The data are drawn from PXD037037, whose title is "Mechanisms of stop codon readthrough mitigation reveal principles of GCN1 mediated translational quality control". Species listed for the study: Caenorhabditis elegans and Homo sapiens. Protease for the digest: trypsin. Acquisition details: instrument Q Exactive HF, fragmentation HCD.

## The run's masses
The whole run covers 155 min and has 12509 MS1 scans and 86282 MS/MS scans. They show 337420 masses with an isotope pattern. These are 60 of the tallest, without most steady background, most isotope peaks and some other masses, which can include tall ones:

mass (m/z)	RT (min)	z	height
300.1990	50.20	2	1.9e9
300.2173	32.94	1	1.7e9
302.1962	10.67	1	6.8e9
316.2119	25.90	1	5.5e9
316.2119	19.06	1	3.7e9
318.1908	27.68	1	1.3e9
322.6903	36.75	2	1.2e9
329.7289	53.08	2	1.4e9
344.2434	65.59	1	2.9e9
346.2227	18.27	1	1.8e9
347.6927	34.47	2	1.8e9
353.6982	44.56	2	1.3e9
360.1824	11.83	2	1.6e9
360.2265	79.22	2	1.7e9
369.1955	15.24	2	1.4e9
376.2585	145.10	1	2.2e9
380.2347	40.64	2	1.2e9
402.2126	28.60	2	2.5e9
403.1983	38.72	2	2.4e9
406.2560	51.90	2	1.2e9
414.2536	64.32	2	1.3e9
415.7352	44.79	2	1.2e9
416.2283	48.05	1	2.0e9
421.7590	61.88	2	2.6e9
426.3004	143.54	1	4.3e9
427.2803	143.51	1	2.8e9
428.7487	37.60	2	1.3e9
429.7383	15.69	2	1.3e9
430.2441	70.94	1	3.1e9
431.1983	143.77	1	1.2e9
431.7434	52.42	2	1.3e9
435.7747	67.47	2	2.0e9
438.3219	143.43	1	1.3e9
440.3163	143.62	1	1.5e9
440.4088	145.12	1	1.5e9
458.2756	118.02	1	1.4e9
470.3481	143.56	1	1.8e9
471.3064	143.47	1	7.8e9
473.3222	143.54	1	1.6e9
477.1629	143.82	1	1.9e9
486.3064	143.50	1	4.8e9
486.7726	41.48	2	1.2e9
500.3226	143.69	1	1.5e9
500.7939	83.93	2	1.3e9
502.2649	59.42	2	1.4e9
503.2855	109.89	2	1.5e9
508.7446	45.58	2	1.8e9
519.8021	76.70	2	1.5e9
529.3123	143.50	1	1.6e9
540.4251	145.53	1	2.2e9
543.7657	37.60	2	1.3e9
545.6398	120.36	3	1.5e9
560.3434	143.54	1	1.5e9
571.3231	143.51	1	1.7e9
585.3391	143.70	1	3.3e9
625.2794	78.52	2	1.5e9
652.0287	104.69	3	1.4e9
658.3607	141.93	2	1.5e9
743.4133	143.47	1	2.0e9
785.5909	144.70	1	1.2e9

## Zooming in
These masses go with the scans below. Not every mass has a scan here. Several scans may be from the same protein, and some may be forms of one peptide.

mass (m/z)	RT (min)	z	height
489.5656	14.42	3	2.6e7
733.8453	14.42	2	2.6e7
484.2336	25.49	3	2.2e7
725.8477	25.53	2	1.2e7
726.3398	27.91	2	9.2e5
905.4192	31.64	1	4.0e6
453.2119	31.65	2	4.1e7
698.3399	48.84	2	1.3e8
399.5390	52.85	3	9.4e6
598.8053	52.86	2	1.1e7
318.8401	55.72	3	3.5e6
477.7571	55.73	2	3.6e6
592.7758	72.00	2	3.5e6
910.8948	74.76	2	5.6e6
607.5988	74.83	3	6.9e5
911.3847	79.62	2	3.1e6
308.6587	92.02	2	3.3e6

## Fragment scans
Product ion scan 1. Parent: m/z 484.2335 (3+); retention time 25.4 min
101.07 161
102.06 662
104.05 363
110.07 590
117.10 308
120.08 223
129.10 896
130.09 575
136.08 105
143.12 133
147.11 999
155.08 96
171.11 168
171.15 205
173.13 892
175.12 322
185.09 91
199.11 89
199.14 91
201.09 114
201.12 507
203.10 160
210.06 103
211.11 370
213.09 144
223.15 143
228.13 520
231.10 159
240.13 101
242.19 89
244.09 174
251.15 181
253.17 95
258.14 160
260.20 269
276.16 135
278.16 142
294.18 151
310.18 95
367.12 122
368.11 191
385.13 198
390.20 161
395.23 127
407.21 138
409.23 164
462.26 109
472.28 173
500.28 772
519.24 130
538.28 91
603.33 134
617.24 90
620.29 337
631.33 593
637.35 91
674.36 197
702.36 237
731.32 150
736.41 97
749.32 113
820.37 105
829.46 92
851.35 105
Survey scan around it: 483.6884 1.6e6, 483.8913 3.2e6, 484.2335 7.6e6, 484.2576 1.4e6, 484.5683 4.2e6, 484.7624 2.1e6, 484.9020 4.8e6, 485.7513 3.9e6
Peak labels: 147.11 (y(1)), 129.10 (y(1)-H2O), 500.28 (b(4)), 102.06 (Imm-E), 631.33 (b(5)), 130.09 (y(1)-NH3), 104.05 (Imm-M), 620.29 (y(5)), 702.36 (b(6)), 674.36 (a(6)), 472.28 (a(4)), 390.20 (y(3)), 258.14 (y(2)-H2O), 731.32 (y(6)-H2O), 276.16 (y(2)), 603.33 (a(5)), 519.24 (y(4)), 749.32 (y(6)), 820.37 (y(7)), 253.17 (b(2)-NH3)
Top hit: IRTEMAETENEK
Estimated confidence: 0.99
From: Calcium-transporting ATPase (sca-1, G5EEK8)

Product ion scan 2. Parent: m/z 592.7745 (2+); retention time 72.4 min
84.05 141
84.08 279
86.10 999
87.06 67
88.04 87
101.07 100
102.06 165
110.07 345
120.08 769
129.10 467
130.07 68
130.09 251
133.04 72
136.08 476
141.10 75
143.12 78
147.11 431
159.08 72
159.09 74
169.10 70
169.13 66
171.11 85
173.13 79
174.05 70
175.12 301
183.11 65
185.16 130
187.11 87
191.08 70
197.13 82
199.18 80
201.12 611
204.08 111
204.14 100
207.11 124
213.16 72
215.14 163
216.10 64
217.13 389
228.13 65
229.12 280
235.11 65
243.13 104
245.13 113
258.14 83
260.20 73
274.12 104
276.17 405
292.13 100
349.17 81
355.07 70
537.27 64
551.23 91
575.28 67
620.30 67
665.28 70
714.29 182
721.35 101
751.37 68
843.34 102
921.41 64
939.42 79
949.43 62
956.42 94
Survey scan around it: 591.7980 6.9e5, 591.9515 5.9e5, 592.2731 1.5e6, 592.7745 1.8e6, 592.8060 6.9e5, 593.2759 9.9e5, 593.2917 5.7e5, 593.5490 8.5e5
Peak labels: 86.10 (Imm-L/I), 201.12 (a(2)), 136.08 (Imm-Y), 129.10 (y(1)-H2O), 147.11 (y(1)), 229.12 (b(2)), 84.08 (Imm-K-NH3), 130.09 (y(1)-NH3), 714.29 (y(6)), 102.06 (Imm-E), 84.05 (Imm-E-H2O), 843.34 (y(7)), 721.35 (b(6)), 956.42 (y(8)), 551.23 (y(5)), 88.04 (a(1)), 349.17 (y(3))
Top hit: DLLEYSDSDK
Estimated confidence: 0.90
From: Vacuolar protein sorting-associated protein 33A (vps-33.1, P34260)

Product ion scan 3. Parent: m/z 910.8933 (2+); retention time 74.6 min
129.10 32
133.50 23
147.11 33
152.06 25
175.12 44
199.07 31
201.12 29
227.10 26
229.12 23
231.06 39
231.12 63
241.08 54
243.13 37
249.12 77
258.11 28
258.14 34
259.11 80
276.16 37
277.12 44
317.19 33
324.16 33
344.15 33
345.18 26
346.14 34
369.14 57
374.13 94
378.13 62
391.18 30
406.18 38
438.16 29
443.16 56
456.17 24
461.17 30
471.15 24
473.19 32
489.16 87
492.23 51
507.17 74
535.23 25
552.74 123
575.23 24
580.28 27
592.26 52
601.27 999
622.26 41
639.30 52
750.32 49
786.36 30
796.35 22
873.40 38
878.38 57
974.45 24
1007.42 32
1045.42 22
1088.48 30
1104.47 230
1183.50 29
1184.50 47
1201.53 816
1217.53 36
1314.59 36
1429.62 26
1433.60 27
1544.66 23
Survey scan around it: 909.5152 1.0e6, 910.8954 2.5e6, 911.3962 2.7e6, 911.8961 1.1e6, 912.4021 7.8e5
Peak labels: 601.27 (y(10)++), 1201.53 (y(10)), 1104.47 (y(9)), 552.74 (y(9)++), 374.13 (b(3)-H2O), 489.16 (b(4)-H2O), 259.11 (b(2)-H2O), 249.12 (a(2)), 507.17 (b(4)), 378.13 (internal-FDD), 878.38 (y(7)), 592.26 (y(10)-H2O++), 750.32 (y(6)), 1184.50 (y(10)-NH3), 175.12 (y(1)), 277.12 (b(2)), 622.26 (y(5)), 231.06 (internal-DD), 406.18 (y(3)), 1314.59 (y(11)), 324.16 (internal-PPE), 344.15 (internal-DDL), 1007.42 (y(8)), 1183.50 (y(10)-H2O), 201.12 (internal-DL-CO), 258.11 (internal-EQ), 1429.62 (y(12)), 227.10 (internal-PE), 535.23 (y(4)), 229.12 (internal-DL), 1544.66 (y(13)), 796.35 (b(7)-H2O)
Top hit: EFDDLPPEQQSEAC[+57.0215]R
Estimated confidence: 0.99
From: Calcium-transporting ATPase (sca-1, G5EEK8)

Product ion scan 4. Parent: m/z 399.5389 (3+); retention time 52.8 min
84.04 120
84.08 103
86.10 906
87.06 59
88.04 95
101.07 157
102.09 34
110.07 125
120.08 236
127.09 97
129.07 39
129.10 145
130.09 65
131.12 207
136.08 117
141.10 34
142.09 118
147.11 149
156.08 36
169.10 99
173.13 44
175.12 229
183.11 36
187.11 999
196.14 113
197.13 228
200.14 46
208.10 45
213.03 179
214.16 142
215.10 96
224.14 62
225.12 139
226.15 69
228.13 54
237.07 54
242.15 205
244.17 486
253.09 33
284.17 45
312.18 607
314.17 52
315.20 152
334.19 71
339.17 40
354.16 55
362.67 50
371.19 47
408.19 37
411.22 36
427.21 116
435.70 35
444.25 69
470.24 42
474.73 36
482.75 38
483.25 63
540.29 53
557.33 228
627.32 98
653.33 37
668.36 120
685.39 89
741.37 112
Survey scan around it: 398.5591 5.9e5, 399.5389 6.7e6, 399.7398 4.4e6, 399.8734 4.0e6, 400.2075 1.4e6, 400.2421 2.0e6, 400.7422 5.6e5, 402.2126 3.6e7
Peak labels: 187.11 (a(2)), 86.10 (Imm-L/I), 312.18 (y(2)), 175.12 (y(1)), 242.15 (internal-QL), 101.07 (Imm-Q), 214.16 (internal-QL-CO), 110.07 (Imm-H), 84.04 (Imm-Q-NH3), 427.21 (y(3)), 741.37 (y(6)), 627.32 (y(5)), 215.10 (b(2)), 88.04 (a(1)), 483.25 (y(8)-NH3++), 87.06 (Imm-N), 228.13 (internal-VQ), 540.29 (y(4)), 314.17 (y(5)++), 362.67 (y(6)-NH3++), 371.19 (y(6)++), 200.14 (internal-VQ-CO), 482.75 (y(8)-H2O++), 253.09 (internal-DH)
Top hit: DVQLNSLDHR
Estimated confidence: 0.99
From: Synaptobrevin-like protein (Q7KIS0)

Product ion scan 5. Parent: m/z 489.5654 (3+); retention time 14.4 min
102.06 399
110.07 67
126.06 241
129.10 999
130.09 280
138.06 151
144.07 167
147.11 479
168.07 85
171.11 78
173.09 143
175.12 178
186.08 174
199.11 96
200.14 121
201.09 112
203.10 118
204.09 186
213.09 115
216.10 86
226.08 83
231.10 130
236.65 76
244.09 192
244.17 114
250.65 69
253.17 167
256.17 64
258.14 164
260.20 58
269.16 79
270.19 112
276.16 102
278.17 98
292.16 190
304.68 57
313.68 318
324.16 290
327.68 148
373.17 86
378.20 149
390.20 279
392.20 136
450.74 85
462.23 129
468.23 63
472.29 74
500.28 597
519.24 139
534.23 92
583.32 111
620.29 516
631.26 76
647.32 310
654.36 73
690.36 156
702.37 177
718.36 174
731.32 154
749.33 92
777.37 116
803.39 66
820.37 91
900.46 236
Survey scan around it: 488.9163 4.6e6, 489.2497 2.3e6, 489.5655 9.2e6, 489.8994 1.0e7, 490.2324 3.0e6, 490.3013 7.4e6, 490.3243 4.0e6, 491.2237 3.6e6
Relative to scan 1, the neutral mass is about 16.00 Da heavier. The peaks in common include that scan's b(4), y(1), y(2), y(3), y(4), y(5), y(6) and y(7). Moved by the same mass: that scan's b(5) to 647.32, b(6) to 718.36.
Peak labels: 129.10 (y(1)-H2O), 500.28 (b(4)), 620.29 (y(5)), 147.11 (y(1)), 102.06 (Imm-E), 647.32 (b(5)), 324.16 (b(5)++), 130.09 (y(1)-NH3), 390.20 (y(3)), 718.36 (b(6)), 253.17 (b(2)-NH3), 258.14 (y(2)-H2O), 690.36 (a(6)), 731.32 (y(6)-H2O), 519.24 (y(4)), 270.19 (b(2)), 583.32 (b(5)-CH4SO), 276.16 (y(2)), 534.23 (internal-RTEM[+15.9949]), 749.33 (y(6)), 820.37 (y(7)), 373.17 (y(3)-NH3), 472.29 (a(4)), 654.36 (b(6)-CH4SO), 250.65 (b(4)++), 468.23 (precursor-CH4SO+++)
Top hit: IRTEM[+15.9949]AETENEK
Estimated confidence: 0.99
From: Calcium-transporting ATPase (sca-1, G5EEK8)

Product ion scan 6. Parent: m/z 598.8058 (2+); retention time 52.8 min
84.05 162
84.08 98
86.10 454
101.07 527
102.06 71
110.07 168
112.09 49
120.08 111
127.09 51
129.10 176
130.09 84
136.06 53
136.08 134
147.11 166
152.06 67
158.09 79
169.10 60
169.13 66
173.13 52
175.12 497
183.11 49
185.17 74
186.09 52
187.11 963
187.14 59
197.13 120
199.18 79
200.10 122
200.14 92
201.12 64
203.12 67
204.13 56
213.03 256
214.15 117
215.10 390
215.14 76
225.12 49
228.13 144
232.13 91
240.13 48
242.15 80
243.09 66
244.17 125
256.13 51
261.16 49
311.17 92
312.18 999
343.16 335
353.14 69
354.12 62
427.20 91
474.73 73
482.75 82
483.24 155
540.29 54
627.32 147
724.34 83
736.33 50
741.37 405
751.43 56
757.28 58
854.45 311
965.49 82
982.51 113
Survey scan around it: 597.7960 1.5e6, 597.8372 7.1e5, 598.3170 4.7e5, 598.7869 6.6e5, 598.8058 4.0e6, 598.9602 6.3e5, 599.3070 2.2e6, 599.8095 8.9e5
The same neutral mass as scan 4, at another charge and at about the same time. Shared peaks include that scan's b(2), y(1), y(2), y(3), y(4), y(5) and y(6).
Peak labels: 312.18 (y(2)), 187.11 (a(2)), 101.07 (Imm-Q), 175.12 (y(1)), 86.10 (Imm-L/I), 741.37 (y(6)), 215.10 (b(2)), 343.16 (b(3)), 854.45 (y(7)), 110.07 (Imm-H), 84.05 (Imm-Q-NH3), 483.24 (y(8)-NH3++), 627.32 (y(5)), 228.13 (internal-VQ), 214.15 (internal-QL-CO), 982.51 (y(8)), 200.14 (internal-VQ-CO), 427.20 (y(3)), 724.34 (y(6)-NH3), 965.49 (y(8)-NH3), 482.75 (y(8)-H2O++), 242.15 (internal-QL), 158.09 (y(1)-NH3), 201.12 (internal-SL), 540.29 (y(4)), 173.13 (internal-SL-CO), 183.11 (internal-SL-H2O), 112.09 (Imm-R-NH3)
Top hit: DVQLNSLDHR
Estimated confidence: 0.99
From: Synaptobrevin-like protein (Q7KIS0)

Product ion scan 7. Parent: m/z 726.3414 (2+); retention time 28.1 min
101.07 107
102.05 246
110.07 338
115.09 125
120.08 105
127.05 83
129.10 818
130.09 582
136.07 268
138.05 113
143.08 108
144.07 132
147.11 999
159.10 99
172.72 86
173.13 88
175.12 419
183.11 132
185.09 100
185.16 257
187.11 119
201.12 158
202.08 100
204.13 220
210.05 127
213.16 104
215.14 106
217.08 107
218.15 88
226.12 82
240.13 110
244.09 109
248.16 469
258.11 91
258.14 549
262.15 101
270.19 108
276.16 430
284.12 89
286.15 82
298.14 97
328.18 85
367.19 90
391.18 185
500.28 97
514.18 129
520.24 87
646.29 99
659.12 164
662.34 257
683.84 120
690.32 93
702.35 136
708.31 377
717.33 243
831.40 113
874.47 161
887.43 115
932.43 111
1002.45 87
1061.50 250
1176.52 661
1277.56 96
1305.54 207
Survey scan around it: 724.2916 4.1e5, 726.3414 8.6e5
Against scan 1, this peptide measures about 0.99 Da heavier. Recurring here: scan 1's b(4), b(6), y(1) and y(2). Moved by the same mass: scan 1's y(3) to 391.18.
Peak labels: 147.11 (y(1)), 129.10 (y(1)-H2O), 1176.52 (b(10)), 130.09 (y(1)-NH3), 258.14 (y(2)-H2O), 276.16 (y(2)), 1061.50 (b(9)), 102.05 (Imm-E), 717.33 (precursor-H2O++), 1305.54 (b(11)), 391.18 (y(3)), 702.35 (b(6)), 831.40 (b(7)), 932.43 (b(8)), 270.19 (b(2)), 500.28 (b(4)), 1277.56 (a(11))
Top hit: IRTEMAETEN[+0.9840]EK
Estimated confidence: 0.99
From: Calcium-transporting ATPase (sca-1, G5EEK8)

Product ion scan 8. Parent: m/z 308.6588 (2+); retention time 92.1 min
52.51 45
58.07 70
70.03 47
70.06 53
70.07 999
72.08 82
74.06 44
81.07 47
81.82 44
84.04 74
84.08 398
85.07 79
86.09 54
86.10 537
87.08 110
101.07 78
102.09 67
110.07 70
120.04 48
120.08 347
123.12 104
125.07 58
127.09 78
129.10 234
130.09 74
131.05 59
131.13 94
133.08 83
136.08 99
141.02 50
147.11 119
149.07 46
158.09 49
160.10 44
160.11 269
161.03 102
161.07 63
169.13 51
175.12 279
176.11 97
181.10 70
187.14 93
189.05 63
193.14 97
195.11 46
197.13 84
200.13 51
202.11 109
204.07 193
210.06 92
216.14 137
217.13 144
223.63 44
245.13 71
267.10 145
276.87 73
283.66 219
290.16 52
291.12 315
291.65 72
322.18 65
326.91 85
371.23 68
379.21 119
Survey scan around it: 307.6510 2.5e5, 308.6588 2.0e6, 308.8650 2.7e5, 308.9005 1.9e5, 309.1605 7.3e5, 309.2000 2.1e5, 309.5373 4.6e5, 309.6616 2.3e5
Peak labels: none made
Top hit: no peptide assigned

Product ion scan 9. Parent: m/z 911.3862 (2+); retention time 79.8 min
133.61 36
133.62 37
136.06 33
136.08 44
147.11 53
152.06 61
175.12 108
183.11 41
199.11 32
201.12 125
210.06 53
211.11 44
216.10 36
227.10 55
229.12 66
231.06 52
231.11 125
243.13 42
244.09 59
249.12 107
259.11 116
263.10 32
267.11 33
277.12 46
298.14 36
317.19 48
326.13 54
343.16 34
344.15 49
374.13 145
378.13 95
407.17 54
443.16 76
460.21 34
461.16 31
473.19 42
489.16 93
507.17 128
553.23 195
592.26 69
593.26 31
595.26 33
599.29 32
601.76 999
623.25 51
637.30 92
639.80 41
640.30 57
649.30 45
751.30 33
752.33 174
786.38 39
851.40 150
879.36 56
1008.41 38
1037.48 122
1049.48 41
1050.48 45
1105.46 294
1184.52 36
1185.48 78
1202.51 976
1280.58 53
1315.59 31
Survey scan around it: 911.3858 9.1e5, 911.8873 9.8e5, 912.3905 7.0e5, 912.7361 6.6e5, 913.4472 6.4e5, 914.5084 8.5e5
Peak labels: 601.76 (y(10)++), 1202.51 (y(10)), 1105.46 (y(9)), 553.23 (y(9)++), 374.13 (b(3)-H2O), 507.17 (b(4)), 201.12 (internal-DL-CO), 259.11 (b(2)-H2O), 175.12 (y(1)), 249.12 (a(2)), 378.13 (internal-FDD), 1185.48 (y(10)-NH3), 229.12 (internal-DL), 879.36 (y(7)), 227.10 (internal-PE), 231.06 (internal-DD), 344.15 (internal-DDL), 277.12 (b(2)), 649.30 (y(11)-H2O++), 1008.41 (y(8)), 751.30 (y(6)), 263.10 (internal-FD), 199.11 (internal-PE-CO), 1315.59 (y(11))
Top hit: EFDDLPPEQQ[+0.9840]SEAC[+57.0215]R
Estimated confidence: 0.30
Other candidates: another sequence or form [0.70]
From: Calcium-transporting ATPase (sca-1, G5EEK8), if the peptide is right

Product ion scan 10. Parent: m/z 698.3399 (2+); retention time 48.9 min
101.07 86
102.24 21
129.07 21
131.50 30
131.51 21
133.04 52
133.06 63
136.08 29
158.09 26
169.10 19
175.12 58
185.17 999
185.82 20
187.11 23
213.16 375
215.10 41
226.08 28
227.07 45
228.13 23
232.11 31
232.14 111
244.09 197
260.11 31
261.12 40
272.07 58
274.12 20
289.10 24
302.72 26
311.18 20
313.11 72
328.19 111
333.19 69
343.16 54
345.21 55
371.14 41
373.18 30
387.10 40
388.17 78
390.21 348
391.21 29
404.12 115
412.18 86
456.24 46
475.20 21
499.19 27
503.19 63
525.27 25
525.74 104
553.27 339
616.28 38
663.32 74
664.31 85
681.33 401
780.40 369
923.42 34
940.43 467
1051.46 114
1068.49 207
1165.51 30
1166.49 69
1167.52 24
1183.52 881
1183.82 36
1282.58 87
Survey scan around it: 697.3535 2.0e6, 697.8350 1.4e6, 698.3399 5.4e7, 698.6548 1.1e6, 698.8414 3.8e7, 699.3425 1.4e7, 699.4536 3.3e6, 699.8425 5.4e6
Peak labels: 185.17 (a(2)), 1183.52 (y(10)), 940.43 (y(8)), 681.33 (y(6)), 213.16 (b(2)), 780.40 (y(7)), 390.21 (y(4)), 553.27 (y(5)), 1068.49 (y(9)), 244.09 (internal-DQ), 404.12 (internal-DQC[+57.0215]), 1051.46 (y(9)-NH3), 328.19 (b(3)), 232.14 (y(2)), 525.74 (y(9)-H2O++), 1282.58 (y(11)), 101.07 (Imm-Q), 664.31 (y(6)-NH3), 388.17 (internal-QC[+57.0215]V), 663.32 (y(6)-H2O), 1166.49 (y(10)-NH3), 333.19 (y(3)), 503.19 (internal-VDQC[+57.0215]), 175.12 (y(1)), 343.16 (internal-VDQ), 133.04 (Imm-C(cam)), 456.24 (b(4)), 215.10 (internal-VD), 616.28 (b(5)), 260.11 (internal-C[+57.0215]V), 373.18 (y(4)-NH3), 1165.51 (y(10)-H2O), 136.08 (Imm-Y), 158.09 (y(1)-NH3), 289.10 (internal-QC[+57.0215]), 187.11 (internal-VD-CO), 228.13 (internal-VQ)
Top hit: IVDQC[+57.0215]VQYGTGR
Estimated confidence: 0.99
From: Calcium-transporting ATPase (sca-1, G5EEK8)

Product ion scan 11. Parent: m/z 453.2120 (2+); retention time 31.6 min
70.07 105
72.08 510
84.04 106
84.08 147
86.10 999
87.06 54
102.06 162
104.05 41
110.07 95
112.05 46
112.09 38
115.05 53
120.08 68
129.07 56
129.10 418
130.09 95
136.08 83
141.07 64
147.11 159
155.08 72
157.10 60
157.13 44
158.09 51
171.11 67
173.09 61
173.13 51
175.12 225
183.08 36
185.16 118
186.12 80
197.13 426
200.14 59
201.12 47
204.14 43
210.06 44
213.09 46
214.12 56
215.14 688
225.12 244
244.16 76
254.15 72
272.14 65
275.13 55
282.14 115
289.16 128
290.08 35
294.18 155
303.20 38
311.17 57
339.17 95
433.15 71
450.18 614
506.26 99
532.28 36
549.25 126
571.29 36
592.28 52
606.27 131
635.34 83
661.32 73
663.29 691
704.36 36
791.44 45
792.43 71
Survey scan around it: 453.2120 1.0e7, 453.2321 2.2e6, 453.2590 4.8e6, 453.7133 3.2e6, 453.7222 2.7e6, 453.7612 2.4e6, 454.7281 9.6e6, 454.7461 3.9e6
Peak labels: 86.10 (Imm-L/I), 663.29 (y(6)), 215.14 (a(2)), 450.18 (y(3)), 72.08 (Imm-V), 129.10 (internal-GV-CO), 225.12 (b(2)-H2O), 175.12 (y(1)), 102.06 (a(1)), 606.27 (y(5)), 549.25 (y(4)), 282.14 (b(3)-H2O), 84.04 (Imm-E-H2O), 339.17 (b(4)-H2O), 433.15 (y(3)-NH3), 171.11 (internal-LG), 272.14 (y(2)-H2O), 157.10 (internal-GV), 214.12 (internal-GGV), 275.13 (y(4)++), 87.06 (internal-GG-CO), 115.05 (internal-GG), 158.09 (y(1)-NH3), 112.09 (Imm-R-NH3)
Top hit: ELGGVC[+57.0215]N[+0.9840]R
Estimated confidence: 0.99
From: Calcium-transporting ATPase (sca-1, G5EEK8)

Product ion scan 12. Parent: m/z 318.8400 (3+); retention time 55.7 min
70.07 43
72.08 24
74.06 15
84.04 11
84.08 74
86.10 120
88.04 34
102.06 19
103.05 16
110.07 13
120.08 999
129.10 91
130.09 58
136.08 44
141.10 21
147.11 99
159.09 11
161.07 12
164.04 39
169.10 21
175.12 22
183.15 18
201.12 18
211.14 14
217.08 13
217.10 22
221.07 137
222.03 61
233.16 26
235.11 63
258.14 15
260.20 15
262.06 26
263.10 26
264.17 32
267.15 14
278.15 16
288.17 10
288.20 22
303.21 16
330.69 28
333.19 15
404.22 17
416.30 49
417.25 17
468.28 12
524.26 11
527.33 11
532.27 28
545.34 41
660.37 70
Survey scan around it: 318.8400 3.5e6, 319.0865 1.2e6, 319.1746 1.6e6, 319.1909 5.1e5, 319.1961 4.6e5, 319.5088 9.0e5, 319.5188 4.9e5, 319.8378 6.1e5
Peak labels: 120.08 (Imm-F), 86.10 (Imm-L/I), 147.11 (y(1)), 129.10 (y(1)-H2O), 84.08 (Imm-K-NH3), 660.37 (y(5)), 235.11 (internal-FD-CO), 130.09 (y(1)-NH3), 416.30 (y(3)), 545.34 (y(4)), 88.04 (Imm-D), 264.17 (y(4)-H2O++), 330.69 (y(5)++), 263.10 (internal-FD), 102.06 (Imm-E), 404.22 (y(6)++), 303.21 (y(2)), 74.06 (y(1)++), 267.15 (a(2)), 84.04 (Imm-E-H2O), 527.33 (y(4)-H2O)
Top hit: FFDEIRK
Estimated confidence: 0.99
From: protein-disulfide reductase (CELE_R05H5.3, Q21763)

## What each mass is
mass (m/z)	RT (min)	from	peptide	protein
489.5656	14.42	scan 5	IRTEM[+15.9949]AETENEK	sca-1
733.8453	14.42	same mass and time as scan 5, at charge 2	IRTEM[+15.9949]AETENEK	sca-1
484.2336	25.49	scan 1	IRTEMAETENEK	sca-1
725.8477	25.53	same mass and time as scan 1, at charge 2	IRTEMAETENEK	sca-1
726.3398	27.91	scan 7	IRTEMAETEN[+0.9840]EK	sca-1
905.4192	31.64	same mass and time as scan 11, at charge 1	ELGGVC[+57.0215]N[+0.9840]R	sca-1
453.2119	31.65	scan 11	ELGGVC[+57.0215]N[+0.9840]R	sca-1
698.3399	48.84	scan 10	IVDQC[+57.0215]VQYGTGR	sca-1
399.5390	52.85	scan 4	DVQLNSLDHR	Synaptobrevin-like protein (Q7KIS0)
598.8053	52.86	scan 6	DVQLNSLDHR	Synaptobrevin-like protein (Q7KIS0)
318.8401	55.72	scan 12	FFDEIRK	protein-disulfide reductase (Q21763)
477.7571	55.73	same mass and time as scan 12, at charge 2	FFDEIRK	protein-disulfide reductase (Q21763)
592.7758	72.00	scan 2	DLLEYSDSDK	vps-33.1
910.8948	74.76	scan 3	EFDDLPPEQQSEAC[+57.0215]R	sca-1
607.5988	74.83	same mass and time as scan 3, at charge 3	EFDDLPPEQQSEAC[+57.0215]R	sca-1
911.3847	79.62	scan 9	EFDDLPPEQQ[+0.9840]SEAC[+57.0215]R (only a guess)	sca-1, if the peptide is right
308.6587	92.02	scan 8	unlabelled	-

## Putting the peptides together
- Scans 1, 3, 5, 7, 10 and 11: 4 peptides of Calcium-transporting ATPase (sca-1, G5EEK8). These scans cover residues 237-248, 470-477, 546-557 and 658-672 of its 1059 residues. Scan 9 may belong here too.